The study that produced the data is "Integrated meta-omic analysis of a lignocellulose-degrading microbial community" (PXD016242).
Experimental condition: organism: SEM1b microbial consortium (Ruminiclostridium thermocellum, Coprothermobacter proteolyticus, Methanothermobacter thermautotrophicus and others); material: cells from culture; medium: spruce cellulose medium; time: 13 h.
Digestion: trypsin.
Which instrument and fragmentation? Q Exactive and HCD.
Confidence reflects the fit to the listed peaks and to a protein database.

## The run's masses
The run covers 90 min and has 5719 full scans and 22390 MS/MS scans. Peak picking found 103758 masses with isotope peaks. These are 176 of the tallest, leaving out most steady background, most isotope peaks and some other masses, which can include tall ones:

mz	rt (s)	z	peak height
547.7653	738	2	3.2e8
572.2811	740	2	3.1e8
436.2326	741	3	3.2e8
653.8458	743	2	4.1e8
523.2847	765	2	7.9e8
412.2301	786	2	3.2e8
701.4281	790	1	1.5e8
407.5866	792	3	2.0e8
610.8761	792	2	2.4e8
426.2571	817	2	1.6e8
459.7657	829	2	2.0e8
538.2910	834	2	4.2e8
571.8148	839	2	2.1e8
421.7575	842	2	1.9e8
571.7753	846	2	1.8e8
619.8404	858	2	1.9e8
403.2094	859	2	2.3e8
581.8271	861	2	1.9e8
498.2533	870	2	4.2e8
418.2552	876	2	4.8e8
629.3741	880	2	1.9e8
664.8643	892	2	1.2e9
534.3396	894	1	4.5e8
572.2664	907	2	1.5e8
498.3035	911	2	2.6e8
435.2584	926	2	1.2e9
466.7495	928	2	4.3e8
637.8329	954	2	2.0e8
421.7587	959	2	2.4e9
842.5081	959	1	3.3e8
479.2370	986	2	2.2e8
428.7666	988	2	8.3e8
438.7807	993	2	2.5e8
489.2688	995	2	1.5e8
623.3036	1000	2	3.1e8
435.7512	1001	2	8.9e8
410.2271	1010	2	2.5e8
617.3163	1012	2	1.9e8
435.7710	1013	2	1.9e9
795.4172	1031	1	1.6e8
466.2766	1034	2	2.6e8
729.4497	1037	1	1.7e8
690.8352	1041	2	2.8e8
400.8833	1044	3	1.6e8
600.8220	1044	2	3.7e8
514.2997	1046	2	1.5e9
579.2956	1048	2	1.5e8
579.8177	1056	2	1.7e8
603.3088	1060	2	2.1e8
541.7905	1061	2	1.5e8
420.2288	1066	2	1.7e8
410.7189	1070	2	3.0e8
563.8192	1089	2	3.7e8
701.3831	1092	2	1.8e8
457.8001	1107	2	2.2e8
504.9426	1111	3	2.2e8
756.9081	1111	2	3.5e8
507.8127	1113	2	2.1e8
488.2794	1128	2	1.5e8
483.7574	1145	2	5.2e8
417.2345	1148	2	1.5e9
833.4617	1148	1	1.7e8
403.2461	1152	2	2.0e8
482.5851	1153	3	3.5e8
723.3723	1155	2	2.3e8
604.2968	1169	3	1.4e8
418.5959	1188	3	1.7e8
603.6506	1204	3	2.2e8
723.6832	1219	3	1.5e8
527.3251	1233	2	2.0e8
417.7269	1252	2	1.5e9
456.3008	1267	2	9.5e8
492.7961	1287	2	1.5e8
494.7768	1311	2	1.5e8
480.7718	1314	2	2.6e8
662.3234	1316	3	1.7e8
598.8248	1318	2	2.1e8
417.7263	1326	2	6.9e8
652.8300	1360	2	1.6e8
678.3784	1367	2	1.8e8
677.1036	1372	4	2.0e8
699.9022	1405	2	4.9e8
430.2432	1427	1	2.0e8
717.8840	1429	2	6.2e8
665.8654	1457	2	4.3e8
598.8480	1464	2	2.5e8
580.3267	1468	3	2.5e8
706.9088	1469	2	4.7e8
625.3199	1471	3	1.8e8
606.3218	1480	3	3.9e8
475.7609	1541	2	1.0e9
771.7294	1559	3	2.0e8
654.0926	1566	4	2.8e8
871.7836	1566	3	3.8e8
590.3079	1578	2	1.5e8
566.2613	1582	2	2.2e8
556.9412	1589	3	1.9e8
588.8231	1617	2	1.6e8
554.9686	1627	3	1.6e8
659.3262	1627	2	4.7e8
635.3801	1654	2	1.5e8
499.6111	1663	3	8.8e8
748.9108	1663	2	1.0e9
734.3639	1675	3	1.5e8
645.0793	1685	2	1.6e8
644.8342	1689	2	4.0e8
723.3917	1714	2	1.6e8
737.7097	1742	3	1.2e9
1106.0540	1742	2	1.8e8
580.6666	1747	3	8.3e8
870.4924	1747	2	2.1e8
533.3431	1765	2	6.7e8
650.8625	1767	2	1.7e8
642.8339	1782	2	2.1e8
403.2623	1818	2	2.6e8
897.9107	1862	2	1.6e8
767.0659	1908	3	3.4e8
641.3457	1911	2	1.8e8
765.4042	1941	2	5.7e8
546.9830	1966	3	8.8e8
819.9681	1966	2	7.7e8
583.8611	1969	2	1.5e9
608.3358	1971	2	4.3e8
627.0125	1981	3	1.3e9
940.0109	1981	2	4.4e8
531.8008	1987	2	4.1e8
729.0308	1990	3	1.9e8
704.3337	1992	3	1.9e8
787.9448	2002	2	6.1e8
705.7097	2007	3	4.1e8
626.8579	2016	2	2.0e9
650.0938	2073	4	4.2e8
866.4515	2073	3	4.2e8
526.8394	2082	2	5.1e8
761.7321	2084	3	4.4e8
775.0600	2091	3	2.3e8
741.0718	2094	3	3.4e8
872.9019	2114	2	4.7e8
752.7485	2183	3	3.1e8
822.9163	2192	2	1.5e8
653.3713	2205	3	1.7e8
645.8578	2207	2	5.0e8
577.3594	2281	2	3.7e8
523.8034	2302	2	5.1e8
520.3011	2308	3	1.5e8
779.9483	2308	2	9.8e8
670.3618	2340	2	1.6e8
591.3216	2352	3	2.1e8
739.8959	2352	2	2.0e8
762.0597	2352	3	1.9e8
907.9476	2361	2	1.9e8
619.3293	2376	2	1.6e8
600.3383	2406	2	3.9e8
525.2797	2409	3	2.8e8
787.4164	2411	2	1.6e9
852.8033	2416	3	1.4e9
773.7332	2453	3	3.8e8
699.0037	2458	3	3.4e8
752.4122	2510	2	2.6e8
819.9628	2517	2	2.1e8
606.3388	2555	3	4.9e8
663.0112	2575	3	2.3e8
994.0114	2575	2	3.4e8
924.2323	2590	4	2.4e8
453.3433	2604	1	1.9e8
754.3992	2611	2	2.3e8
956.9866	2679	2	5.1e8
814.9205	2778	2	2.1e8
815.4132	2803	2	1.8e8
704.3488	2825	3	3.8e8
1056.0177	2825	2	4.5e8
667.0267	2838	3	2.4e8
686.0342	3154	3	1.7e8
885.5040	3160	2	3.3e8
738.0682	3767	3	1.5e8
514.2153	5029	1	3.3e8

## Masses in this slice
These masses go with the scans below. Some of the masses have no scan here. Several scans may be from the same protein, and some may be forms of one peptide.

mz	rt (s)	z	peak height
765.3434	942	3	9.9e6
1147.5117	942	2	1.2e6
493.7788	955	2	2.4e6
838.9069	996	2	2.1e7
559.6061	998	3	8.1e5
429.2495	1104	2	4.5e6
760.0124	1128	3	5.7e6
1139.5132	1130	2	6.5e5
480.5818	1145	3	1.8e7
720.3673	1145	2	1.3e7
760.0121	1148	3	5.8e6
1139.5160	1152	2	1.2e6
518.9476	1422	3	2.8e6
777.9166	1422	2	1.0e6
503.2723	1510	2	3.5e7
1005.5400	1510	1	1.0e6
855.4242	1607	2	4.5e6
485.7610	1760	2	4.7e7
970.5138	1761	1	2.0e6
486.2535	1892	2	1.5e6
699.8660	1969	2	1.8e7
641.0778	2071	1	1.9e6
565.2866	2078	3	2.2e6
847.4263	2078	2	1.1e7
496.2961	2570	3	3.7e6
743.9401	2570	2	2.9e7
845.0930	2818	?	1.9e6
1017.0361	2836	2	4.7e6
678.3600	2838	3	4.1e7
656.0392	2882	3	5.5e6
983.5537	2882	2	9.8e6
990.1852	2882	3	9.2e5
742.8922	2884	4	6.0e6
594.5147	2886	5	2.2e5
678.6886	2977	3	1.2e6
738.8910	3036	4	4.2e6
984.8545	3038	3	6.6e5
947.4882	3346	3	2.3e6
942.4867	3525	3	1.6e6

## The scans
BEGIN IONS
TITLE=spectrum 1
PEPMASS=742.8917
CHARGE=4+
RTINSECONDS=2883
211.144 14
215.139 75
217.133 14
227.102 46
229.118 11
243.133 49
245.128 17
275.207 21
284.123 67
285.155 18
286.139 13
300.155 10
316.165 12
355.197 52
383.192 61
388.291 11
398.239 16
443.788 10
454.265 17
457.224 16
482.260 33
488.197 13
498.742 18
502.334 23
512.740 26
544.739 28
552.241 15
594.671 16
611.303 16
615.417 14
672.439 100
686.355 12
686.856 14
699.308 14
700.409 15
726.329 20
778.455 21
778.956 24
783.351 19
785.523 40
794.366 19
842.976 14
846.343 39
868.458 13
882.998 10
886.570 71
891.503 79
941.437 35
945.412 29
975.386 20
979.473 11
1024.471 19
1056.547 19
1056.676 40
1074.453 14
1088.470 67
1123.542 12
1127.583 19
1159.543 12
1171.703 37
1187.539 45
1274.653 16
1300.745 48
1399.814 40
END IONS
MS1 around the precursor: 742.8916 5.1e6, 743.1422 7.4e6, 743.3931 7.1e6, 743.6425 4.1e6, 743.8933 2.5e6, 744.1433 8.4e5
Fragment matches: 672.439 is y6; 891.503 is y17^2+; 215.139 is a2; 886.570 is y8; 1088.470 is b9; 284.123 is PEG internal; 383.192 is VPEG internal; 243.133 is b2; 1300.745 is y12; 227.102 is PE internal; 1187.539 is b10; 1056.676 is y10; 785.523 is y7; 1399.814 is y13; 1171.703 is y11; 941.437 is b8; 482.260 is PEGVV internal; 544.739 is b9^2+; 778.956 is y15^2+ iso1; 502.334 is y4; 275.207 is y2; 778.455 is y15^2+; 794.366 is b7; 1024.471 is b9-64; 285.155 is GLN internal; 398.239 is IGLN internal; 611.303 is PEGVVE internal; 594.671 is y17^3+; 700.409 is y13^2+; 615.417 is y5; 842.976 is y16^2+; 286.139 is GLD internal; 1123.542 is b10-64; 1159.543 is a10; 388.291 is y3; 229.118 is LD internal; 443.788 is y8^2+; 300.155 is b3
Proposed sequence: LEGLDHEFM[Oxidation]VPEGVVEDGLTIGLNLKK
Confidence: confident, 99%

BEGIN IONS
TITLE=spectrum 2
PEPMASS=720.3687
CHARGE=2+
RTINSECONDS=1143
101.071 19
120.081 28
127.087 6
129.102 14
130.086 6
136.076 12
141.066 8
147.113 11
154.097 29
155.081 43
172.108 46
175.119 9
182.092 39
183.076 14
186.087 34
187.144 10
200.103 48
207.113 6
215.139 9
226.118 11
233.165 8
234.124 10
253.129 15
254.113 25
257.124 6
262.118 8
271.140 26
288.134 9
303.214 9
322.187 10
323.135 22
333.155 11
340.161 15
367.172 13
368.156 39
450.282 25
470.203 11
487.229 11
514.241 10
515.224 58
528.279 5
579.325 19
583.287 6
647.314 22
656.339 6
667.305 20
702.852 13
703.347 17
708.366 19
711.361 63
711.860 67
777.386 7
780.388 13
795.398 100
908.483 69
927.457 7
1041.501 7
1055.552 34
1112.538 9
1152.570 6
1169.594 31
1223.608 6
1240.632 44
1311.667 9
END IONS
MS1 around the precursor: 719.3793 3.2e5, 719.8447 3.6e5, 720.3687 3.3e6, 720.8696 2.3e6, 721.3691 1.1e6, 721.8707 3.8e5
Fragment matches: 795.398 is y6; 908.483 is y7; 711.860 is p-17^2+; 711.361 is p-18^2+; 515.224 is b5-17; 200.103 is b2; 172.108 is a2; 1240.632 is y10; 368.156 is b4-17; 182.092 is b2-18; 1055.552 is y8; 186.087 is AN internal; 1169.594 is y9; 120.081 is immonium F; 271.140 is b3; 254.113 is b3-17; 450.282 is y3; 647.314 is b11^2+; 708.366 is y5; 101.071 is a1; 579.325 is y4; 253.129 is b3-18; 183.076 is b2-17; 129.102 is y1-18; 367.172 is b4-18; 147.113 is y1; 333.155 is ANF internal; 514.241 is b5-18; 234.124 is NF-28 internal; 303.214 is y2; 1311.667 is y11; 262.118 is NF internal; 777.386 is y6-18; 656.339 is y11^2+; 257.124 is AAN internal; 1152.570 is y9-17; 1223.608 is y10-17; 130.086 is y1-17; 528.279 is y8^2+
Proposed sequence: QAANFLSEEFRK
Confidence: confident, 99%

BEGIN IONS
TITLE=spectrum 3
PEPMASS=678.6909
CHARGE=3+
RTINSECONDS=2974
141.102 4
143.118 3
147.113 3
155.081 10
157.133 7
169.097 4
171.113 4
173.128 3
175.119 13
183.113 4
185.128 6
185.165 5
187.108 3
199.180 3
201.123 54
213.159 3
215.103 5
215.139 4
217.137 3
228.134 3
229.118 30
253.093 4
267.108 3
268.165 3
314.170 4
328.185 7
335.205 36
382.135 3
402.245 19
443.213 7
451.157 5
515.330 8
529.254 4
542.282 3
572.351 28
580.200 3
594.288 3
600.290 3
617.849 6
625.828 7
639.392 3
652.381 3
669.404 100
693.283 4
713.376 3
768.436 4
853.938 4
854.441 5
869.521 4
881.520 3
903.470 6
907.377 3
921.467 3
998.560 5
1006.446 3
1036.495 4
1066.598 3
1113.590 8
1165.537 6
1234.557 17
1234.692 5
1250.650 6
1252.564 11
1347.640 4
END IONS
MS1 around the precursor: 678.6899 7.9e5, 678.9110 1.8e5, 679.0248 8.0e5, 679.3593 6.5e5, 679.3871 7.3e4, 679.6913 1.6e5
Fragment matches: 669.404 is y7; 201.123 is a2; 335.205 is y7^2+; 229.118 is b2; 572.351 is y6; 402.245 is y4; 1234.557 is b11-18; 175.119 is y1; 1252.564 is b11; 155.081 is PG internal; 515.330 is y5; 1113.590 is y11; 443.213 is b4; 625.828 is y12^2+; 328.185 is b3; 1165.537 is b10; 903.470 is y17^2+; 1250.650 is y12; 854.441 is y16^2+ iso1; 998.560 is y10; 185.165 is LV-28 internal; 215.103 is VD internal; 253.093 is HN[Deamidated] internal; 314.170 is VDV internal; 1347.640 is b12-18; 869.521 is y9; 853.938 is y16^2+; 1036.495 is b9; 171.113 is GI internal; 228.134 is GIG internal; 382.135 is EHN[Deamidated] internal; 187.108 is VD-28 internal; 921.467 is b8; 213.159 is LV internal; 268.165 is IPG internal; 267.108 is EH internal; 652.381 is y7-17; 143.118 is GI-28 internal; 542.282 is b5
Proposed sequence: DLVDVLEHN[Deamidated]ESIPGIGAVR
Confidence: confident, 99%

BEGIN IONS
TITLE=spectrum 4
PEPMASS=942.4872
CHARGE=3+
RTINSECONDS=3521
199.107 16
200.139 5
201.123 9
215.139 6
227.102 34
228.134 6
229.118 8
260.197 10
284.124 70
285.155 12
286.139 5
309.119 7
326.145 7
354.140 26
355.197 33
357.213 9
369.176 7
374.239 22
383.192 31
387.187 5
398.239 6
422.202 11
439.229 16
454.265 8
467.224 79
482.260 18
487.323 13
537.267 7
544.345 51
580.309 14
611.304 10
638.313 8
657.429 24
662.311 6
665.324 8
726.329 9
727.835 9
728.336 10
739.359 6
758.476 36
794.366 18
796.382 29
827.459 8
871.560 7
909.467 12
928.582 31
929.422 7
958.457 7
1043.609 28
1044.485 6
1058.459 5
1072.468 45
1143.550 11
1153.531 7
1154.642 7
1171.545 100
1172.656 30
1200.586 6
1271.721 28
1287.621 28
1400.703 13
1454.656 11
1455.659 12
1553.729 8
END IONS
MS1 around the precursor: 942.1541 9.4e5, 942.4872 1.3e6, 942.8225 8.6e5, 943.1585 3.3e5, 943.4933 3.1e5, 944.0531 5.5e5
Fragment matches: 1171.545 is b10; 284.124 is PEG internal; 544.345 is y5; 1072.468 is b9; 758.476 is y7; 227.102 is PE internal; 383.192 is VPEG internal; 928.582 is y9; 1172.656 is y11; 1043.609 is y10; 1271.721 is y12; 657.429 is y6; 374.239 is y3; 794.366 is b7; 482.260 is PEGVV internal; 199.107 is PE-28 internal; 487.323 is y4; 285.155 is GLN internal; 1455.659 is b13 iso1; 1454.656 is b13; 1143.550 is a10; 728.336 is b13^2+ iso1; 260.197 is y2; 611.304 is PEGVVE internal; 357.213 is y3-17; 727.835 is b13^2+; 201.123 is LD-28 internal; 665.324 is b6; 229.118 is LD internal; 1553.729 is b14; 827.459 is y16^2+; 871.560 is y8; 1154.642 is y11-18; 1153.531 is b10-18; 228.134 is LN internal; 1044.485 is a9; 398.239 is IGLN internal; 215.139 is a2; 387.187 is DGLT internal; 200.139 is LN-28 internal; 286.139 is GLD internal
Proposed sequence: LEGLDHEFMVPEGVVEDGLTIGLNLK picked at isotope +1
Confidence: confident, 99%

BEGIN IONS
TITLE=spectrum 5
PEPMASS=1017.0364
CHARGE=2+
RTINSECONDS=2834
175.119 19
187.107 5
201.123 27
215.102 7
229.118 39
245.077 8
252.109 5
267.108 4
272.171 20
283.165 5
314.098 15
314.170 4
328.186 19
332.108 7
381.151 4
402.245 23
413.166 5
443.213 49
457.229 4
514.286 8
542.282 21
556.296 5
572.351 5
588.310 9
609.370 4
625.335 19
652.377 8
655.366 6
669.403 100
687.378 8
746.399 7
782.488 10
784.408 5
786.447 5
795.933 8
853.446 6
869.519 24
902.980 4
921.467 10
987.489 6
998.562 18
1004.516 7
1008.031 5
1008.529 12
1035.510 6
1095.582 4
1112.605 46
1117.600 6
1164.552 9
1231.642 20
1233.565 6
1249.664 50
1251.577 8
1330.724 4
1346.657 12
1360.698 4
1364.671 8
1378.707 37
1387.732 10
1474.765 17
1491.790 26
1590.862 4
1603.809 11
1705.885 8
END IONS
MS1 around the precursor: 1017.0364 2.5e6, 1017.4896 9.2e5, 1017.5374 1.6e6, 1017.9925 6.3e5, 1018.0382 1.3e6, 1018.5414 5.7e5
Relative to scan 3, this peptide measures about 0.99 Da lighter. Shared peaks include that scan's b5, b8, y1, y4, y6, y7, y9 and y10. Shifted by that mass: that scan's b9 to 1035.510, b10 to 1164.552, b11 to 1251.577, y11 to 1112.605, y12 to 1249.664.
Fragment matches: 669.403 is y7; 1249.664 is y12; 443.213 is b4; 1112.605 is y11; 229.118 is b2; 1378.707 is y13; 201.123 is a2; 1491.790 is y14; 869.519 is y9; 402.245 is y4; 542.282 is b5; 1231.642 is y12-18; 328.186 is b3; 625.335 is y12^2+; 175.119 is y1; 998.562 is y10; 1474.765 is y14-17; 1346.657 is b12-18; 1008.529 is p-17^2+; 921.467 is b8; 782.488 is y8; 1164.552 is b10; 795.933 is y15^2+; 1705.885 is y16; 1364.671 is b12; 1251.577 is b11; 514.286 is a5; 652.377 is y7-17; 215.102 is VD internal; 746.399 is y14^2+; 655.366 is b6; 1035.510 is b9; 1233.565 is b11-18; 853.446 is y16^2+; 784.408 is b7; 252.109 is HN internal; 572.351 is y6; 1008.031 is p-18^2+; 187.107 is VD-28 internal; 1360.698 is y13-18; 902.980 is y17^2+; 267.108 is EH internal; 314.170 is VDV internal; 1095.582 is y11-17; 381.151 is EHN internal; 1590.862 is y15; 457.229 is DVLE internal
Proposed sequence: DLVDVLEHNESIPGIGAVR
Confidence: confident, 99%

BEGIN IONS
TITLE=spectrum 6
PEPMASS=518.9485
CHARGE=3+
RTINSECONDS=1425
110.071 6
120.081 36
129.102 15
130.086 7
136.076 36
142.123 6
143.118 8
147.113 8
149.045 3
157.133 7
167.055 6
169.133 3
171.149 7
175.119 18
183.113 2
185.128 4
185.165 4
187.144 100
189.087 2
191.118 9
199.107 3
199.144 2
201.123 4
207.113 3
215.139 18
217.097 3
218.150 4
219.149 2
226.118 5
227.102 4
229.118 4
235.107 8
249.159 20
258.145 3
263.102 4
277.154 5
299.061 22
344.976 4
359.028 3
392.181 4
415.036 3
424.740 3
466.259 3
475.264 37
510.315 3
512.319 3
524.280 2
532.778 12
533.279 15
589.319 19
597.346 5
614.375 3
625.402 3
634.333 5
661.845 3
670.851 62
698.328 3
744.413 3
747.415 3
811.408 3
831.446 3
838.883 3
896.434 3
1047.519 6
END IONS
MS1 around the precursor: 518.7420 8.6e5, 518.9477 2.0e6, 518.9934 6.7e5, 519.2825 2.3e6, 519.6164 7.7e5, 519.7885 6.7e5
Fragment matches: 187.144 is a2; 670.851 is y11^2+; 475.264 is y8^2+; 120.081 is immonium F; 136.076 is immonium Y; 249.159 is IY-28 internal; 589.319 is y10^2+; 175.119 is y1; 215.139 is b2; 533.279 is y9^2+ iso1; 532.778 is y9^2+; 235.107 is SF internal; 1047.519 is y9-17; 597.346 is y5-17; 277.154 is IY internal; 201.123 is LD-28 internal; 229.118 is LD internal; 392.181 is YLD internal; 510.315 is y4-17; 744.413 is y6-17; 831.446 is y7-17; 207.113 is SF-28 internal; 217.097 is SF-18 internal; 661.845 is y11-18^2+; 466.259 is y8-18^2+; 424.740 is y7^2+; 614.375 is y5; 189.087 is TS internal
Proposed sequence: TIYLDTSFSPVRR
Confidence: confident, 99%

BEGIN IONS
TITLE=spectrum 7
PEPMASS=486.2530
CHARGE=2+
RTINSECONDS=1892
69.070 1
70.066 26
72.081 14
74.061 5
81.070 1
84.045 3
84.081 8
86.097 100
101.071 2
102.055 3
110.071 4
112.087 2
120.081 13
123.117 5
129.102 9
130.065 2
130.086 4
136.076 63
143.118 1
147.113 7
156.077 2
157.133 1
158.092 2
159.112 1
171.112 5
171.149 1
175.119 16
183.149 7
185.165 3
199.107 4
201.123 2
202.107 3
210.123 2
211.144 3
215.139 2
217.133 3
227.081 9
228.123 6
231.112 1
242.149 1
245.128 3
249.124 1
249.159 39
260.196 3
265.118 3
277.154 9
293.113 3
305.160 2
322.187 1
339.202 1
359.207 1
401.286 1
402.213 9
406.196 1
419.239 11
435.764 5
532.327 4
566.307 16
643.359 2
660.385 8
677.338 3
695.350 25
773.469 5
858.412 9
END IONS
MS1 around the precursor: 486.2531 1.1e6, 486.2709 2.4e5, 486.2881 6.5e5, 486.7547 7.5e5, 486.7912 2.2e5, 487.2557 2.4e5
Fragment matches: 86.097 is immonium L/I; 136.076 is immonium Y; 249.159 is a2; 70.066 is immonium P; 695.350 is y5; 175.119 is y1; 566.307 is y4; 120.081 is immonium F; 419.239 is y3; 402.213 is y3-17; 858.412 is y6; 277.154 is b2; 217.133 is FP-28 internal; 245.128 is FP internal; 265.118 is YQ[Deamidated]-28 internal; 293.113 is YQ[Deamidated] internal; 305.160 is y2-17; 112.087 is immonium R-17; 158.092 is y1-17; 322.187 is y2; 406.196 is b3
Proposed sequence: LYQ[Deamidated]FPFR
Confidence: confident, 99%

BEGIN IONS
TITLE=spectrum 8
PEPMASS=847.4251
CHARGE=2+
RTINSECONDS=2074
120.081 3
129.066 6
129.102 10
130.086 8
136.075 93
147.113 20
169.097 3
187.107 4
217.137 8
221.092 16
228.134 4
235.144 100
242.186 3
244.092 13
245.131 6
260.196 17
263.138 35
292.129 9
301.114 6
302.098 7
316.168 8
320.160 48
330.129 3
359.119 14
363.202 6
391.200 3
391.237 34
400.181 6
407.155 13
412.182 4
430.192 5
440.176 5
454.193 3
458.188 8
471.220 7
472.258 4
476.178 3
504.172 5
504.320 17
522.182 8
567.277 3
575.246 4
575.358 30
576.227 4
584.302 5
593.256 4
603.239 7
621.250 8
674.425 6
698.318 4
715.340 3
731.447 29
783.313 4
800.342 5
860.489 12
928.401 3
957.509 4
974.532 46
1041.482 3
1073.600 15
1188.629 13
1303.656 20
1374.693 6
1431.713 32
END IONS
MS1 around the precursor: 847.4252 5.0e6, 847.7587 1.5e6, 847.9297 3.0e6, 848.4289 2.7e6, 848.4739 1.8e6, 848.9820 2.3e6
Fragment matches: 235.144 is a2; 136.075 is immonium Y; 320.160 is b3; 974.532 is y9; 263.138 is b2; 391.237 is y3; 1431.713 is y14; 575.358 is y5; 731.447 is y7; 1303.656 is y12; 147.113 is y1; 260.196 is y2; 504.320 is y4; 221.092 is YG internal; 1073.600 is y10; 359.119 is GADD internal; 1188.629 is y11; 244.092 is NE internal; 407.155 is YGAD internal; 860.489 is y8; 129.102 is y1-18; 292.129 is YGA internal; 458.188 is DVNE internal; 130.086 is y1-17; 316.168 is AIM internal; 621.250 is b6; 302.098 is ADD internal; 603.239 is b6-18; 1374.693 is y13; 301.114 is NEG internal; 129.066 is GA internal; 400.181 is VNEG internal; 245.131 is b2-18; 674.425 is y6; 363.202 is a4; 593.256 is a6; 957.509 is y9-17; 228.134 is GVA internal; 391.200 is b4; 330.129 is DDV internal; 242.186 is y2-18
Proposed sequence: VYGADDVNEGVAIMIK
Confidence: confident, 99%

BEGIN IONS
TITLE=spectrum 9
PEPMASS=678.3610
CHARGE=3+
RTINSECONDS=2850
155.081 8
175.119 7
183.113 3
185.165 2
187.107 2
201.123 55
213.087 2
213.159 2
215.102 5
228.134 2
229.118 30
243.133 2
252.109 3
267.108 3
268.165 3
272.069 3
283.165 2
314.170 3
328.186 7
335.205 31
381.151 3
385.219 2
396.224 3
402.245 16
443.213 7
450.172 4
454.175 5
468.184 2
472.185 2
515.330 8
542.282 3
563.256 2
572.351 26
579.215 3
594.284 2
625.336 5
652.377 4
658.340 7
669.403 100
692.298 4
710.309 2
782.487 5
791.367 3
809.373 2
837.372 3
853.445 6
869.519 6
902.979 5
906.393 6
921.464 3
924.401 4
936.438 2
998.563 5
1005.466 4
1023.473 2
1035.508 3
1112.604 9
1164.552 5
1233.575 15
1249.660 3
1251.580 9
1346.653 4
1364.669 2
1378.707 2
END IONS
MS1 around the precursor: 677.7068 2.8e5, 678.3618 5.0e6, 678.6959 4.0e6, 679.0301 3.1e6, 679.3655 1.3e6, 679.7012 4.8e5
The same neutral mass as scan 5, at another charge and at about the same time. The peaks in common include that scan's y9, y10, y11, y12, y12^2+, y13, y16^2+ and y17^2+.
Fragment matches: 669.403 is y7; 201.123 is a2; 335.205 is y7^2+; 229.118 is b2; 572.351 is y6; 402.245 is y4; 1233.575 is b11-18; 1112.604 is y11; 1251.580 is b11; 155.081 is PG internal; 515.330 is y5; 328.186 is b3; 175.119 is y1; 443.213 is b4; 869.519 is y9; 853.445 is y16^2+; 625.336 is y12^2+; 998.563 is y10; 902.979 is y17^2+; 1164.552 is b10; 215.102 is VD internal; 782.487 is y8; 652.377 is y7-17; 1346.653 is b12-18; 542.282 is b5; 1249.660 is y12; 267.108 is EH internal; 921.464 is b8; 252.109 is HN internal; 1035.508 is b9; 268.165 is IPG internal; 381.151 is EHN internal; 314.170 is VDV internal; 396.224 is PGIGA internal; 468.184 is HNES internal; 187.107 is VD-28 internal; 228.134 is GIG internal; 243.133 is LE internal; 1364.669 is b12; 185.165 is LV-28 internal; 213.159 is LV internal; 385.219 is y4-17; 1378.707 is y13
Proposed sequence: DLVDVLEHNESIPGIGAVR
Confidence: confident, 99%

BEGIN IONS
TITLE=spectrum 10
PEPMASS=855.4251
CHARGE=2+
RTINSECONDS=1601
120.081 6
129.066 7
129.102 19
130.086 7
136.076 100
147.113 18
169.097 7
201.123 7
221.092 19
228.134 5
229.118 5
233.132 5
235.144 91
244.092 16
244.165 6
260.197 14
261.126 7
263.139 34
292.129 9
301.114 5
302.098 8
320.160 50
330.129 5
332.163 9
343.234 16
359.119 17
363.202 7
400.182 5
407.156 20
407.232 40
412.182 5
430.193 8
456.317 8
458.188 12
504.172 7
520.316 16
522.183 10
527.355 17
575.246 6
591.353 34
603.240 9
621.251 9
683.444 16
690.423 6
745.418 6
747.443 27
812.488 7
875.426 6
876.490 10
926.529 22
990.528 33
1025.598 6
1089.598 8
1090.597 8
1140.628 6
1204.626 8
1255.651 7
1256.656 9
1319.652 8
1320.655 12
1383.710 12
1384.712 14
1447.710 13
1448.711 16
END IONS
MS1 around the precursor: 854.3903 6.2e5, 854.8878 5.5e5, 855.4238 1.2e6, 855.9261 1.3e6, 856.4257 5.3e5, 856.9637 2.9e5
Against scan 8, the neutral mass is about 16.00 Da heavier. Recurring here: that scan's b2, b3, b6, y1 and y2. Moved by the same mass: that scan's y3 to 407.232, y4 to 520.316, y5 to 591.353, y6 to 690.423, y7 to 747.443.
Fragment matches: 136.076 is immonium Y; 235.144 is a2; 320.160 is b3; 407.232 is y3; 591.353 is y5; 263.139 is b2; 990.528 is y9; 747.443 is y7; 926.529 is y9-64; 407.156 is YGAD internal; 129.102 is y1-18; 221.092 is YG internal; 147.113 is y1; 359.119 is GADD internal; 527.355 is y5-64; 1448.711 is y14 iso1; 520.316 is y4; 244.092 is NE internal; 683.444 is y7-64; 343.234 is y3-64; 260.197 is y2; 1384.712 is y14-64 iso1; 1447.710 is y14; 458.188 is DVNE internal; 1320.655 is y12 iso1; 1383.710 is y14-64; 876.490 is y8; 292.129 is YGA internal; 1256.656 is y12-64 iso1; 332.163 is AIM[Oxidation] internal; 621.251 is b6; 603.240 is b6-18; 1090.597 is y10 iso1; 456.317 is y4-64; 1204.626 is y11; 302.098 is ADD internal; 1089.598 is y10; 1319.652 is y12; 130.086 is y1-17; 812.488 is y8-64; 1255.651 is y12-64; 129.066 is GA internal; 261.126 is IM[Oxidation] internal; 690.423 is y6; 1140.628 is y11-64; 1025.598 is y10-64; 301.114 is NEG internal; 233.132 is IM[Oxidation]-28 internal; 400.182 is VNEG internal; 228.134 is GVA internal; 330.129 is DDV internal
Proposed sequence: VYGADDVNEGVAIM[Oxidation]IK
Confidence: confident, 99%

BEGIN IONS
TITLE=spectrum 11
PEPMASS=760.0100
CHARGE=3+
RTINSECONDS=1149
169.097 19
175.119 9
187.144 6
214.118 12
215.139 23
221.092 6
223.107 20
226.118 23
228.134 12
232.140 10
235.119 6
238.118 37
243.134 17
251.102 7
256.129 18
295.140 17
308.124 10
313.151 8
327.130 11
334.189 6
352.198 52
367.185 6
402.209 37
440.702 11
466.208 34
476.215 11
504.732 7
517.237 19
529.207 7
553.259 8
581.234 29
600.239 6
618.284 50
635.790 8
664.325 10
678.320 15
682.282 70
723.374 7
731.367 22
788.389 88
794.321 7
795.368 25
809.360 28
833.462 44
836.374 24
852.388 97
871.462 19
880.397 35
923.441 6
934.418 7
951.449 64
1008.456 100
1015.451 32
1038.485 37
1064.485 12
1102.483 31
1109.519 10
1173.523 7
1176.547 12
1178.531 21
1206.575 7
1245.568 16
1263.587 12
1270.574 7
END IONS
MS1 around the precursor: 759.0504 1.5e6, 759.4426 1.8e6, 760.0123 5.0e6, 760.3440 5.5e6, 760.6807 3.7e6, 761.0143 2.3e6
Fragment matches: 1008.456 is b10; 852.388 is y8; 788.389 is y8-64; 682.282 is y6; 951.449 is y9-64; 352.198 is b3; 618.284 is y6-64; 402.209 is y4-64; 1038.485 is y10-64; 238.118 is PAS-18 internal; 880.397 is b8; 466.208 is y4; 1015.451 is y9; 1102.483 is y10; 581.234 is y5; 809.360 is b7; 795.368 is y7; 215.139 is b2; 226.118 is AGP internal; 731.367 is y7-64; 223.107 is SY-28 internal; 169.097 is PA internal; 517.237 is y5-64; 256.129 is PAS internal; 1245.568 is b13-18; 678.320 is b6; 1263.587 is b13; 1176.547 is b12; 440.702 is b8^2+; 476.215 is PASYG internal; 327.130 is PDN internal; 232.140 is y2; 1109.519 is y11-64; 308.124 is SYG internal; 175.119 is y1; 553.259 is b11^2+; 313.151 is GPAS internal; 635.790 is y12^2+; 504.732 is b10^2+; 251.102 is SY internal; 1173.523 is y11; 1270.574 is y12; 1206.575 is y12-64; 529.207 is PDNMA internal; 221.092 is YG internal; 334.189 is b3-18; 187.144 is a2; 235.119 is HP internal
Proposed sequence: TLHPDNMAAGPASYGLTDSM[Oxidation]GR
Confidence: confident, 99%

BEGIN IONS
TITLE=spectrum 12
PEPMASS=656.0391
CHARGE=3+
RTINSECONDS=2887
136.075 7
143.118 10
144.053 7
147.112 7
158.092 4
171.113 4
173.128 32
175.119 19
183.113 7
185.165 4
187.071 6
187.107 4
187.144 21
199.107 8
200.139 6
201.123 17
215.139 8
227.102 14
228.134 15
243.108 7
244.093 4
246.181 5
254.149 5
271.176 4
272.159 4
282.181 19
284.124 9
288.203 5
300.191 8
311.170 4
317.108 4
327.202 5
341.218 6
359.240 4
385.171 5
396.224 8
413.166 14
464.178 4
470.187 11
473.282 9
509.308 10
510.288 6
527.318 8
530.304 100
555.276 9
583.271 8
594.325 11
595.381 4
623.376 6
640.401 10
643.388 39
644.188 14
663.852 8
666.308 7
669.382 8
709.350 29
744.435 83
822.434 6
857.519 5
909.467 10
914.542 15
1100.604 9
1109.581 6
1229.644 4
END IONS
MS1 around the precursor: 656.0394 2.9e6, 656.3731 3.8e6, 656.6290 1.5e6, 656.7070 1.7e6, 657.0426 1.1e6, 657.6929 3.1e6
Fragment matches: 530.304 is y5; 744.435 is y7; 643.388 is y6; 173.128 is a2; 187.144 is IT-28 internal; 175.119 is y1; 282.181 is b3-18; 201.123 is b2; 228.134 is LN internal; 914.542 is y9; 413.166 is PEGE internal; 227.102 is PE internal; 470.187 is PEGEG internal; 640.401 is b6; 509.308 is b5-18; 143.118 is GI-28 internal; 473.282 is y4; 284.124 is PEG internal; 1100.604 is y11; 527.318 is b5; 300.191 is b3; 583.271 is PEGEGI internal; 215.139 is IT internal; 199.107 is PE-28 internal; 663.852 is y13^2+; 243.108 is GNA internal; 183.113 is b2-18; 187.071 is EG internal; 1109.581 is b11; 200.139 is LN-28 internal; 341.218 is LNL internal; 510.288 is b5-17; 623.376 is b6-17; 857.519 is y8; 254.149 is GIT-18 internal; 288.203 is y2; 327.202 is VLN internal; 271.176 is y2-17; 187.107 is SV internal; 244.093 is GEG internal; 1229.644 is y12; 359.240 is y3; 158.092 is y1-17; 171.113 is GI internal; 272.159 is GIT internal
Proposed sequence: LSVLNLPEGEGITLGNALR
Confidence: confident, 99%

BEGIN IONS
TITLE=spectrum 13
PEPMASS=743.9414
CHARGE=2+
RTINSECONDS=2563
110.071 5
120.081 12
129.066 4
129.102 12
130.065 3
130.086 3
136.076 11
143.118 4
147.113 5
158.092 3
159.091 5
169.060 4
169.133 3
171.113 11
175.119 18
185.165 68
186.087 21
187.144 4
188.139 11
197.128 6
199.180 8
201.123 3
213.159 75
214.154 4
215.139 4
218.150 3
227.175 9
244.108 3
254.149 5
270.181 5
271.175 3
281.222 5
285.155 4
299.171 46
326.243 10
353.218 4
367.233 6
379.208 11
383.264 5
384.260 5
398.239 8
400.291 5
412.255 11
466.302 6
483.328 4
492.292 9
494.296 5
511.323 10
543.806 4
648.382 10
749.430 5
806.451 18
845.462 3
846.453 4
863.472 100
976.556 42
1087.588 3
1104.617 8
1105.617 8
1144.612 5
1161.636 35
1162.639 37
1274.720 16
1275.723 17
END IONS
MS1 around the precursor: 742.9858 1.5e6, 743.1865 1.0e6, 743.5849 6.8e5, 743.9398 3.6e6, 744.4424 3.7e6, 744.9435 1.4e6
Fragment matches: 863.472 is y9; 213.159 is b2; 185.165 is a2; 299.171 is LGQ internal; 976.556 is y10; 1162.639 is y12 iso1; 1161.636 is y12; 186.087 is GQ internal; 806.451 is y8; 175.119 is y1; 1275.723 is y13 iso1; 1274.720 is y13; 120.081 is immonium F; 379.208 is y3; 171.113 is LG internal; 412.255 is LLGQ internal; 511.323 is b5; 326.243 is b3; 648.382 is y6; 492.292 is y4; 227.175 is LL internal; 199.180 is LL-28 internal; 1105.617 is y11 iso1; 1104.617 is y11; 270.181 is GVL internal; 749.430 is y7; 1144.612 is y12-17; 383.264 is b4; 494.296 is b5-17; 483.328 is a5; 543.806 is y11-18^2+; 143.118 is LG-28 internal; 846.453 is y9-17; 845.462 is y9-18; 1087.588 is y11-17; 158.092 is y1-17
Proposed sequence: VLLGQIGGTGVLGFR
Confidence: confident, 99%

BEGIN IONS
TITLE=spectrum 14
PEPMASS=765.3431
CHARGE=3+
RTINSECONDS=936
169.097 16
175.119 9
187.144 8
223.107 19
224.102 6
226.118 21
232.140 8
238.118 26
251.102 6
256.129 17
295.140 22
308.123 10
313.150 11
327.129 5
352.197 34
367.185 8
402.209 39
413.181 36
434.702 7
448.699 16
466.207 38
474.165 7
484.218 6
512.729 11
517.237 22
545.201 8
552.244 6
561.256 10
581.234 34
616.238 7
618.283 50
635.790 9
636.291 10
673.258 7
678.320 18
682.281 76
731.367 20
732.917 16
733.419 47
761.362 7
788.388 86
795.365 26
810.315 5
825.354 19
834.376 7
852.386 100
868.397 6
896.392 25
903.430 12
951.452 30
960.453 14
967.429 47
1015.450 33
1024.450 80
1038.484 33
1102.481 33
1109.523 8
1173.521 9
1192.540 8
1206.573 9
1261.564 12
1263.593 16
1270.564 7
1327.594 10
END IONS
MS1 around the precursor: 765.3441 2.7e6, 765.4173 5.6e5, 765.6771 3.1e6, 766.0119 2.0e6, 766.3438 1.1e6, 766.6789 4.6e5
Against scan 11, the neutral mass is about 16.00 Da heavier. Recurring here: that scan's y6, y7, y8, y9, y10, y11, y12 and y12^2+. Moved by the same mass, divided by the ion's charge: scan 11's b7 to 825.354, b8 to 896.392, b8^2+ to 448.699, b10 to 1024.450, b10^2+ to 512.729.
Fragment matches: 852.386 is y8; 788.388 is y8-64; 1024.450 is b10; 682.281 is y6; 618.283 is y6-64; 967.429 is b9; 402.209 is y4-64; 466.207 is y4; 413.181 is b7^2+; 581.234 is y5; 352.197 is b3; 1038.484 is y10-64; 1102.481 is y10; 1015.450 is y9; 951.452 is y9-64; 238.118 is PAS-18 internal; 795.365 is y7; 896.392 is b8; 517.237 is y5-64; 226.118 is AGP internal; 731.367 is y7-64; 825.354 is b7; 223.107 is SY-28 internal; 678.320 is b6; 256.129 is PAS internal; 1263.593 is y13-64; 448.699 is b8^2+; 169.097 is PA internal; 960.453 is b10-64; 903.430 is b9-64; 1261.564 is b13-18; 313.150 is GPAS internal; 512.729 is b10^2+; 561.256 is b11^2+; 308.123 is SYG internal; 636.291 is y12^2+ iso1; 1327.594 is y13; 1206.573 is y12-64; 1173.521 is y11; 635.790 is y12^2+; 175.119 is y1; 1109.523 is y11-64; 1192.540 is b12; 232.140 is y2; 187.144 is a2; 545.201 is PDNM[Oxidation]A internal; 616.238 is PDNM[Oxidation]AA internal; 834.376 is y8-18; 1270.564 is y12; 474.165 is PDNM[Oxidation] internal; 251.102 is SY internal; 868.397 is a8; 484.218 is b9^2+; 327.129 is PDN internal
Proposed sequence: TLHPDNM[Oxidation]AAGPASYGLTDSM[Oxidation]GR
Confidence: confident, 99%

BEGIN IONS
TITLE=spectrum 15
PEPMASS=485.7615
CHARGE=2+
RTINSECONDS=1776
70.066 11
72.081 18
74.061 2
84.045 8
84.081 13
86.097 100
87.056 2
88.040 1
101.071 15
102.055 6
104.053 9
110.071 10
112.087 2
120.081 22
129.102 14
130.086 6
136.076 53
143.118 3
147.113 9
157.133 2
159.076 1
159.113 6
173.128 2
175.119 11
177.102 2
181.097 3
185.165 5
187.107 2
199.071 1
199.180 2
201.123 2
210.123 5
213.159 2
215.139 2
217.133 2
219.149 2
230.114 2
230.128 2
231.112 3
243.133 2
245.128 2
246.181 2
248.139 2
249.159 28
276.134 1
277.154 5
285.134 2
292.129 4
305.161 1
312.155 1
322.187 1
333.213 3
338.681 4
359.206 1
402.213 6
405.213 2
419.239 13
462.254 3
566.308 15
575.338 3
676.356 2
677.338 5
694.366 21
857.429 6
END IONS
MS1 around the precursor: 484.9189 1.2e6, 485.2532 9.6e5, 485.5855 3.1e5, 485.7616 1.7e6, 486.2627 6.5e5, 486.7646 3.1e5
Against scan 7, this peptide measures about 0.98 Da lighter. Shared peaks include that scan's b2, y1, y2, y3 and y4. Moved by the same mass: that scan's b3 to 405.213, y5 to 694.366, y6 to 857.429.
Fragment matches: 86.097 is immonium L/I; 136.076 is immonium Y; 249.159 is a2; 120.081 is immonium F; 694.366 is y5; 101.071 is immonium Q; 566.308 is y4; 419.239 is y3; 70.066 is immonium P; 175.119 is y1; 84.045 is immonium Q-17; 402.213 is y3-17; 857.429 is y6; 277.154 is b2; 677.338 is y5-17; 292.129 is YQ internal; 245.128 is FP internal; 217.133 is FP-28 internal; 248.139 is QF-28 internal; 405.213 is b3; 112.087 is immonium R-17; 305.161 is y2-17; 322.187 is y2; 276.134 is QF internal
Proposed sequence: LYQFPFR
Confidence: confident, 99%

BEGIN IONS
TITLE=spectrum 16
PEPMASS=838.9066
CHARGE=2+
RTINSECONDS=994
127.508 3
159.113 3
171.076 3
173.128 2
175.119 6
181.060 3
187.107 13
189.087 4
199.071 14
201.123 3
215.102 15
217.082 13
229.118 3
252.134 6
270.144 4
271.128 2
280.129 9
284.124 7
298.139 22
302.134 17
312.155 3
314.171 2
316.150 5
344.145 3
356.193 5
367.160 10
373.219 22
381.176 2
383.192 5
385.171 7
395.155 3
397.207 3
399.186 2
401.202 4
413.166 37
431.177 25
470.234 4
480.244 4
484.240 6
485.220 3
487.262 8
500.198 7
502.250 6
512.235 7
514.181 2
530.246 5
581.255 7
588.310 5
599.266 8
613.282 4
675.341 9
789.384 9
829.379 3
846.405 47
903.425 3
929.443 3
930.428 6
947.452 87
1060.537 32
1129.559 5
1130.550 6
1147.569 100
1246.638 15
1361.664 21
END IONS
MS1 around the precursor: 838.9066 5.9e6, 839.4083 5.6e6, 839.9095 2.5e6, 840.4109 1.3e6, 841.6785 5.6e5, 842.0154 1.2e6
Fragment matches: 1147.569 is y11; 947.452 is y9; 846.405 is y8; 413.166 is b4-18; 1060.537 is y10; 431.177 is b4; 373.219 is y3; 298.139 is b3-18; 1361.664 is y13; 302.134 is SVD internal; 1246.638 is y12; 215.102 is VD internal; 199.071 is b2-18; 217.082 is b2; 187.107 is SV internal; 789.384 is y7; 675.341 is y6; 487.262 is y4; 599.266 is b6-18; 512.235 is b5-18; 284.124 is SVD-18 internal; 1130.550 is y11-17; 502.250 is a5; 175.119 is y1; 930.428 is y9-17; 356.193 is y3-17; 588.310 is y5; 1129.559 is y11-18; 530.246 is b5; 316.150 is b3; 401.202 is SVDV internal; 189.087 is a2; 470.234 is y4-17; 159.113 is SV-28 internal; 829.379 is y8-17; 929.443 is y9-18; 201.123 is SI internal; 173.128 is SI-28 internal; 314.171 is VDV internal
Proposed sequence: ESVDVSITGNSTNPTR
Confidence: confident, 99%

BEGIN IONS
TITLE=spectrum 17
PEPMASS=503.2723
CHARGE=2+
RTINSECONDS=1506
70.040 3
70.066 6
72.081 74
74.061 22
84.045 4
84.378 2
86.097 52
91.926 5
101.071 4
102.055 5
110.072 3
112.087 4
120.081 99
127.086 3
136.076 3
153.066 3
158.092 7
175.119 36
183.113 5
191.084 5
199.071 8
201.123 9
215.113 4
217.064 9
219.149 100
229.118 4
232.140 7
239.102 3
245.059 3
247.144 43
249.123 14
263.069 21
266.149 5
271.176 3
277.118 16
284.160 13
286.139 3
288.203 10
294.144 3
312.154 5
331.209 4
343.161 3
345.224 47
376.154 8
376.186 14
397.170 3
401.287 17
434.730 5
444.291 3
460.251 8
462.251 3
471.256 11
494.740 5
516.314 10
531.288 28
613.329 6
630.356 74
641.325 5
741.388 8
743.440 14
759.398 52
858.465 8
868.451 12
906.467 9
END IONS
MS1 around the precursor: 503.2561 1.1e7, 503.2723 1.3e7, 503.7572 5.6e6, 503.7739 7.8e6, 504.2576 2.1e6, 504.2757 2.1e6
Fragment matches: 219.149 is a2; 120.081 is immonium F; 72.081 is immonium V; 630.356 is y6; 86.097 is immonium L/I; 759.398 is y7; 345.224 is y3; 247.144 is b2; 175.119 is y1; 531.288 is y5; 277.118 is FE internal; 249.123 is FE-28 internal; 376.186 is b3; 201.123 is EV-28 internal; 906.467 is y8; 741.388 is y7-18; 460.251 is y4; 158.092 is y1-17; 232.140 is y2; 613.329 is y6-17; 102.055 is immonium E; 266.149 is y5^2+; 229.118 is EV internal; 84.045 is immonium E-18; 112.087 is immonium R-17; 215.113 is y2-17; 286.139 is VAD internal
Proposed sequence: VFEVADLGR
Confidence: confident, 99%
Probably mixed in: M[Oxidation]DINDLLR/2 at m/z 503.26, with 263.069 is b2; 288.203 is y2; 376.154 is b3; 401.287 is y3; 516.314 is y4; 743.440 is y6; 858.465 is y7

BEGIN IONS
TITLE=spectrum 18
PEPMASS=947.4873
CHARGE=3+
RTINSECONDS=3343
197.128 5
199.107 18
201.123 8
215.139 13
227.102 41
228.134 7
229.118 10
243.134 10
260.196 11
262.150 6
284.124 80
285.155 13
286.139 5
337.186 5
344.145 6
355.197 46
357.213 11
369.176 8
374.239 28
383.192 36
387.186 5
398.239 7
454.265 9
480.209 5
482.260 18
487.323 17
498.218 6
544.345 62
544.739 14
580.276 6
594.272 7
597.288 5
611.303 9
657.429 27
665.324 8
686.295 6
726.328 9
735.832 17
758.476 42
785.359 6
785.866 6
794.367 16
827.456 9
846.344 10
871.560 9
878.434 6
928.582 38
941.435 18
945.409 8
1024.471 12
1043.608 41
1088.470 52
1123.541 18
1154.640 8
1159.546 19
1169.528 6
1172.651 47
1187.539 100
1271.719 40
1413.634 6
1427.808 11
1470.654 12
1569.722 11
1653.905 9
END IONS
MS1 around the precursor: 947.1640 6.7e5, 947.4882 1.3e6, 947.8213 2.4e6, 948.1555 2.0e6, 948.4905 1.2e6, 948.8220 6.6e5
Against scan 1, the neutral mass is about 128.10 Da lighter. The peaks in common include that scan's b2, b7, b8, b9, b9^2+ and b10. Moved by the same mass: that scan's y3 to 260.196 (y2 here), y4 to 374.239 (y3 here), y5 to 487.323 (y4 here), y6 to 544.345 (y5 here), y7 to 657.429 (y6 here).
Fragment matches: 1187.539 is b10; 284.124 is PEG internal; 544.345 is y5; 1088.470 is b9; 1172.651 is y11; 758.476 is y7; 1043.608 is y10; 227.102 is PE internal; 1271.719 is y12; 928.582 is y9; 383.192 is VPEG internal; 374.239 is y3; 657.429 is y6; 1159.546 is a10; 482.260 is PEGVV internal; 1123.541 is b10-64; 199.107 is PE-28 internal; 941.435 is b8; 735.832 is b13^2+; 487.323 is y4; 794.367 is b7; 544.739 is b9^2+; 285.155 is GLN internal; 215.139 is a2; 1024.471 is b9-64; 1470.654 is b13; 1569.722 is b14; 260.196 is y2; 357.213 is y3-17; 1427.808 is y14; 243.134 is b2; 229.118 is LD internal; 611.303 is PEGVVE internal; 1653.905 is y16; 827.456 is y16^2+; 871.560 is y8; 1154.640 is y11-18; 201.123 is LD-28 internal; 665.324 is b6; 398.239 is IGLN internal; 228.134 is LN internal; 594.272 is b10^2+; 785.866 is b14^2+ iso1; 1169.528 is b10-18; 1413.634 is b12; 785.359 is b14^2+; 344.145 is VED internal; 197.128 is VP internal; 286.139 is GLD internal; 387.186 is DGLT internal
Proposed sequence: LEGLDHEFM[Oxidation]VPEGVVEDGLTIGLNLK
Confidence: confident, 99%

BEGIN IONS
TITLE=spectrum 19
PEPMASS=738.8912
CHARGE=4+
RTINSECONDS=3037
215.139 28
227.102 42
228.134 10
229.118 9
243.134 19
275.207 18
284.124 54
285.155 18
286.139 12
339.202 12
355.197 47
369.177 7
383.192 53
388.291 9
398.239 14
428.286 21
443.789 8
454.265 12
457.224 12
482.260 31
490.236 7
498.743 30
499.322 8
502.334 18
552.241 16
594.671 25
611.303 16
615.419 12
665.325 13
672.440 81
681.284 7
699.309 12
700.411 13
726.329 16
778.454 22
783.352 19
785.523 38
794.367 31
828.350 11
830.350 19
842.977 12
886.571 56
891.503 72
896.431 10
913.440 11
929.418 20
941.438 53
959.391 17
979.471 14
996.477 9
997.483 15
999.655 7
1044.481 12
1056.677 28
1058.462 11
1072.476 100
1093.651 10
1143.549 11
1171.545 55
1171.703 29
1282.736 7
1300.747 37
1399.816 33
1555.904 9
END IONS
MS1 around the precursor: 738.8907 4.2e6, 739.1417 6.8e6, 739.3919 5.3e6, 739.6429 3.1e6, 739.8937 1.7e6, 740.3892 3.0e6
Against scan 1, the neutral mass is about 16.00 Da lighter. Shared peaks include scan 1's y11, y12, y13, y13^2+, y15^2+, y16^2+, y17^2+ and y17^3+. Shifted by that mass: that scan's b9 to 1072.476, b10 to 1171.545.
Fragment matches: 1072.476 is b9; 672.440 is y6; 891.503 is y17^2+; 886.571 is y8; 1171.545 is b10; 284.124 is PEG internal; 941.438 is b8; 383.192 is VPEG internal; 227.102 is PE internal; 785.523 is y7; 1300.747 is y12; 1399.816 is y13; 482.260 is PEGVV internal; 794.367 is b7; 1171.703 is y11; 215.139 is a2; 1056.677 is y10; 594.671 is y17^3+; 778.454 is y15^2+; 243.134 is b2; 285.155 is GLN internal; 502.334 is y4; 275.207 is y2; 611.303 is PEGVVE internal; 398.239 is IGLN internal; 700.411 is y13^2+; 665.325 is b6; 842.977 is y16^2+; 286.139 is GLD internal; 1044.481 is a9; 615.419 is y5; 1143.549 is a10; 913.440 is a8; 228.134 is LN internal; 1555.904 is y15; 229.118 is LD internal; 388.291 is y3; 443.789 is y8^2+; 1282.736 is y12-18; 999.655 is y9
Proposed sequence: LEGLDHEFMVPEGVVEDGLTIGLNLKK
Confidence: confident, 99%

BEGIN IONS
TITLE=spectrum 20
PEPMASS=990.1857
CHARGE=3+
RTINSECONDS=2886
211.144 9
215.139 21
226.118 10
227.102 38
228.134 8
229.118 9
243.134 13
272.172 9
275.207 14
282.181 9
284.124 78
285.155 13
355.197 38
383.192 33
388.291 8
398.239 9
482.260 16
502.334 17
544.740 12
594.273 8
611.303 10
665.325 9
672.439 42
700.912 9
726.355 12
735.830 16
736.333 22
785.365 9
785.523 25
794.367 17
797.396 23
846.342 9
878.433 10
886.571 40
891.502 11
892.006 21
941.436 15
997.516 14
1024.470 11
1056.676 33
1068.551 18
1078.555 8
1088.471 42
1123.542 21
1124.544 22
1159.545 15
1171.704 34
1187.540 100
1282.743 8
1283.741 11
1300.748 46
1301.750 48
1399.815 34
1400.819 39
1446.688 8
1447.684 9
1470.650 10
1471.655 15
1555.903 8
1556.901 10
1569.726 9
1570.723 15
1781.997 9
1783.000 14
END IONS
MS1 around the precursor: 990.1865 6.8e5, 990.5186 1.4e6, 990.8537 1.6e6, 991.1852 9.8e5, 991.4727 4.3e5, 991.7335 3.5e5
The same neutral mass as scan 1, at another charge and at about the same time. The peaks in common include that scan's y6, y7, y8, y10, y11, y12, y13 and y17^2+.
Fragment matches: 1187.540 is b10; 284.124 is PEG internal; 1301.750 is y12 iso1; 1300.748 is y12; 1088.471 is b9; 672.439 is y6; 886.571 is y8; 1400.819 is y13 iso1; 227.102 is PE internal; 1171.704 is y11; 1399.815 is y13; 1056.676 is y10; 383.192 is VPEG internal; 785.523 is y7; 736.333 is b13^2+ iso1; 1124.544 is b10-64 iso1; 892.006 is y17^2+ iso1; 1123.542 is b10-64; 215.139 is a2; 502.334 is y4; 794.367 is b7; 735.830 is b13^2+; 482.260 is PEGVV internal; 941.436 is b8; 1159.545 is a10; 1471.655 is b13 iso1; 1570.723 is b14 iso1; 1783.000 is y17 iso1; 275.207 is y2; 285.155 is GLN internal; 243.134 is b2; 544.740 is b9^2+; 891.502 is y17^2+; 1024.470 is b9-64; 1283.741 is y12-18 iso1; 1470.650 is b13; 611.303 is PEGVVE internal; 1556.901 is y15 iso1; 1569.726 is b14; 229.118 is LD internal; 398.239 is IGLN internal; 785.365 is b14^2+; 665.325 is b6; 1781.997 is y17; 594.273 is b10^2+; 228.134 is LN internal; 388.291 is y3; 1282.743 is y12-18; 1555.903 is y15
Proposed sequence: LEGLDHEFM[Oxidation]VPEGVVEDGLTIGLNLKK
Confidence: confident, 99%

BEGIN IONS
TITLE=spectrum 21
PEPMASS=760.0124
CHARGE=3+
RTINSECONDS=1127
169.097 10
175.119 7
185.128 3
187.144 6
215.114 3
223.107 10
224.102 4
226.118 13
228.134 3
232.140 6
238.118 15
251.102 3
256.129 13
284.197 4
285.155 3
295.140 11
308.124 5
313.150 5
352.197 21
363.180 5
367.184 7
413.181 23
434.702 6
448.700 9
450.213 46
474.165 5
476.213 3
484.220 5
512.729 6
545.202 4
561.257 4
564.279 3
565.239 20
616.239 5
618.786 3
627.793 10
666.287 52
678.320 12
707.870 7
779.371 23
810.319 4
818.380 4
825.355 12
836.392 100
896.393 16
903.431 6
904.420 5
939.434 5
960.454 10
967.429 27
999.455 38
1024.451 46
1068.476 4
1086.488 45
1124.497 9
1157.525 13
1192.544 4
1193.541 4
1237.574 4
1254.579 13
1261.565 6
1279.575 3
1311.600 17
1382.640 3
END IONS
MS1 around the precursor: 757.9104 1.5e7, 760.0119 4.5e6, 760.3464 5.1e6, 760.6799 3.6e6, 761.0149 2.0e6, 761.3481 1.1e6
Same precursor as scan 11 and at about the same time. A modification may sit on another residue here, which would move the fragments between the two sites. Recurring here: scan 11's b3, b6, y1 and y2.
Fragment matches: 836.392 is y8; 666.287 is y6; 450.213 is y4; 1024.451 is b10; 1086.488 is y10; 999.455 is y9; 967.429 is b9; 413.181 is b7^2+; 779.371 is y7; 352.197 is b3; 565.239 is y5; 1311.600 is y13; 896.393 is b8; 238.118 is PAS-18 internal; 1157.525 is y11; 226.118 is AGP internal; 1254.579 is y12; 256.129 is PAS internal; 678.320 is b6; 825.355 is b7; 169.097 is PA internal; 627.793 is y12^2+; 960.454 is b10-64; 223.107 is SY-28 internal; 448.700 is b8^2+; 175.119 is y1; 903.431 is b9-64; 232.140 is y2; 1261.565 is b13-18; 512.729 is b10^2+; 187.144 is a2; 313.150 is GPAS internal; 474.165 is PDNM[Oxidation] internal; 308.124 is SYG internal; 363.180 is y3; 484.220 is b9^2+; 616.239 is PDNM[Oxidation]AA internal; 939.434 is a9; 561.257 is b11^2+; 1068.476 is y10-18; 818.380 is y8-18; 1193.541 is b12 iso1; 1192.544 is b12; 545.202 is PDNM[Oxidation]A internal; 215.114 is y2-17; 618.786 is y12-18^2+; 476.213 is PASYG internal; 1279.575 is b13; 1382.640 is y14; 564.279 is b5; 251.102 is SY internal
Proposed sequence: TLHPDNM[Oxidation]AAGPASYGLTDSMGR
Confidence: confident, 99%

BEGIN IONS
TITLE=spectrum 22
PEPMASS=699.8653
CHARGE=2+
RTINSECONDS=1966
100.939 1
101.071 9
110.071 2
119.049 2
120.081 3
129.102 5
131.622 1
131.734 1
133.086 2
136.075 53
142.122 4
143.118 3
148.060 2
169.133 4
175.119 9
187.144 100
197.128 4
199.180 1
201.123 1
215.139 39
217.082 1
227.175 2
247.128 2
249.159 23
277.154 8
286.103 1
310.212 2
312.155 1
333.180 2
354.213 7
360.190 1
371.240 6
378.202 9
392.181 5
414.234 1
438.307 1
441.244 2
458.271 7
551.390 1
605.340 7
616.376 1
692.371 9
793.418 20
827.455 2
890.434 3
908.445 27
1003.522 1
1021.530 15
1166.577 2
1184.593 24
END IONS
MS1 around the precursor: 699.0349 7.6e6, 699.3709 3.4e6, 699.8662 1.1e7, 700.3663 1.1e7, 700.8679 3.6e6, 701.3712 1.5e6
Relative to scan 6, this peptide measures about 156.11 Da lighter. Shared peaks include that scan's b2 and y1. Shifted by that mass: scan 6's y5 to 458.271 (y4 here).
Fragment matches: 187.144 is a2; 136.075 is immonium Y; 215.139 is b2; 908.445 is y8; 1184.593 is y10; 249.159 is IY-28 internal; 793.418 is y7; 1021.530 is y9; 692.371 is y6; 175.119 is y1; 378.202 is b3; 277.154 is IY internal; 354.213 is y3-17; 605.340 is y5; 458.271 is y4; 371.240 is y3; 392.181 is YLD internal; 197.128 is b2-18; 890.434 is y8-18; 120.081 is immonium F; 441.244 is y4-17; 1166.577 is y10-18; 217.082 is DT internal; 1003.522 is y9-18; 360.190 is b3-18
Proposed sequence: TIYLDTSFSPVR
Confidence: confident, 99%

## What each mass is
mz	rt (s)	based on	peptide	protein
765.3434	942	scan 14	TLHPDNM[Oxidation]AAGPASYGLTDSM[Oxidation]GR	GGGtGRT protein (A3DGA9)
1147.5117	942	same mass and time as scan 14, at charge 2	TLHPDNM[Oxidation]AAGPASYGLTDSM[Oxidation]GR	GGGtGRT protein (A3DGA9)
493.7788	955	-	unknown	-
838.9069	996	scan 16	ESVDVSITGNSTNPTR	GGGtGRT protein (A3DGA9)
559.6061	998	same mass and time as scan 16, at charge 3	ESVDVSITGNSTNPTR	GGGtGRT protein (A3DGA9)
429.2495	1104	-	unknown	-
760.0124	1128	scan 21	TLHPDNM[Oxidation]AAGPASYGLTDSMGR	GGGtGRT protein (A3DGA9)
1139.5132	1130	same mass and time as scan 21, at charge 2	TLHPDNM[Oxidation]AAGPASYGLTDSMGR	GGGtGRT protein (A3DGA9)
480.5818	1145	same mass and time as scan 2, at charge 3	QAANFLSEEFRK	DNA-directed RNA polymerase subunit alpha (B5Y960)
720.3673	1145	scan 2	QAANFLSEEFRK	DNA-directed RNA polymerase subunit alpha (B5Y960)
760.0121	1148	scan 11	TLHPDNMAAGPASYGLTDSM[Oxidation]GR	GGGtGRT protein (A3DGA9)
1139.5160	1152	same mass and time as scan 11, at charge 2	TLHPDNMAAGPASYGLTDSM[Oxidation]GR	GGGtGRT protein (A3DGA9)
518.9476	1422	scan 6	TIYLDTSFSPVRR	DNA-directed RNA polymerase subunit alpha (B5Y960)
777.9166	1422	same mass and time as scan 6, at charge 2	TIYLDTSFSPVRR	DNA-directed RNA polymerase subunit alpha (B5Y960)
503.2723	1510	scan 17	VFEVADLGR	DNA-directed RNA polymerase subunit alpha (B5Y960)
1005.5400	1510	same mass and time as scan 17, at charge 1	VFEVADLGR	DNA-directed RNA polymerase subunit alpha (B5Y960)
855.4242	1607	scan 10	VYGADDVNEGVAIM[Oxidation]IK	GGGtGRT protein (A3DGA9)
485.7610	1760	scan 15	LYQFPFR	DNA-directed RNA polymerase subunit alpha (B5Y960)
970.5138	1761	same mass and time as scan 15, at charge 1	LYQFPFR	DNA-directed RNA polymerase subunit alpha (B5Y960)
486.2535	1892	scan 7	LYQ[Deamidated]FPFR	DNA-directed RNA polymerase subunit alpha (B5Y960)
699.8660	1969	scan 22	TIYLDTSFSPVR	DNA-directed RNA polymerase subunit alpha (B5Y960)
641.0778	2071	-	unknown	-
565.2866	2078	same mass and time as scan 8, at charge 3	VYGADDVNEGVAIMIK	GGGtGRT protein (A3DGA9)
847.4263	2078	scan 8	VYGADDVNEGVAIMIK	GGGtGRT protein (A3DGA9)
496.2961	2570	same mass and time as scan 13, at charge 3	VLLGQIGGTGVLGFR	DNA-directed RNA polymerase subunit alpha (B5Y960)
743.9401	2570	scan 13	VLLGQIGGTGVLGFR	DNA-directed RNA polymerase subunit alpha (B5Y960)
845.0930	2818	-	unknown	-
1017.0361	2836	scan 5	DLVDVLEHNESIPGIGAVR	DNA-directed RNA polymerase subunit alpha (B5Y960)
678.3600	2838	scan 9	DLVDVLEHNESIPGIGAVR	DNA-directed RNA polymerase subunit alpha (B5Y960)
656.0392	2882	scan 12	LSVLNLPEGEGITLGNALR	DNA-directed RNA polymerase subunit alpha (B5Y960)
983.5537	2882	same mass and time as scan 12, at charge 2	LSVLNLPEGEGITLGNALR	DNA-directed RNA polymerase subunit alpha (B5Y960)
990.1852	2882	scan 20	LEGLDHEFM[Oxidation]VPEGVVEDGLTIGLNLKK	DNA-directed RNA polymerase subunit alpha (B5Y960)
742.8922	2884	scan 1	LEGLDHEFM[Oxidation]VPEGVVEDGLTIGLNLKK	DNA-directed RNA polymerase subunit alpha (B5Y960)
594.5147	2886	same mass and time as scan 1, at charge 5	LEGLDHEFM[Oxidation]VPEGVVEDGLTIGLNLKK	DNA-directed RNA polymerase subunit alpha (B5Y960)
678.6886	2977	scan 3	DLVDVLEHN[Deamidated]ESIPGIGAVR	DNA-directed RNA polymerase subunit alpha (B5Y960)
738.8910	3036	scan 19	LEGLDHEFMVPEGVVEDGLTIGLNLKK	DNA-directed RNA polymerase subunit alpha (B5Y960)
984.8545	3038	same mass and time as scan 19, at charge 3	LEGLDHEFMVPEGVVEDGLTIGLNLKK	DNA-directed RNA polymerase subunit alpha (B5Y960)
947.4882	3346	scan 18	LEGLDHEFM[Oxidation]VPEGVVEDGLTIGLNLK	DNA-directed RNA polymerase subunit alpha (B5Y960)
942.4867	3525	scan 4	LEGLDHEFMVPEGVVEDGLTIGLNLK picked at isotope +1	DNA-directed RNA polymerase subunit alpha (B5Y960)

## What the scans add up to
- Scans 1, 2, 3, 4, 5, 6, 7, 9, 12, 13, 15, 17, 18, 19, 20 and 22: 10 peptides of DNA-directed RNA polymerase subunit alpha (COPRO5265_0985, B5Y960, Coprothermobacter proteolyticus). These scans cover residues 4-12, 27-45, 47-88, 161-180, 217-228 and 279-297 of its 319 residues.
- Scans 8, 10, 11, 14, 16 and 21: 3 peptides of GGGtGRT protein (Cthe_1767, A3DGA9, Acetivibrio thermocellus). These scans cover residues 202-233 and 265-286 of its 333 residues.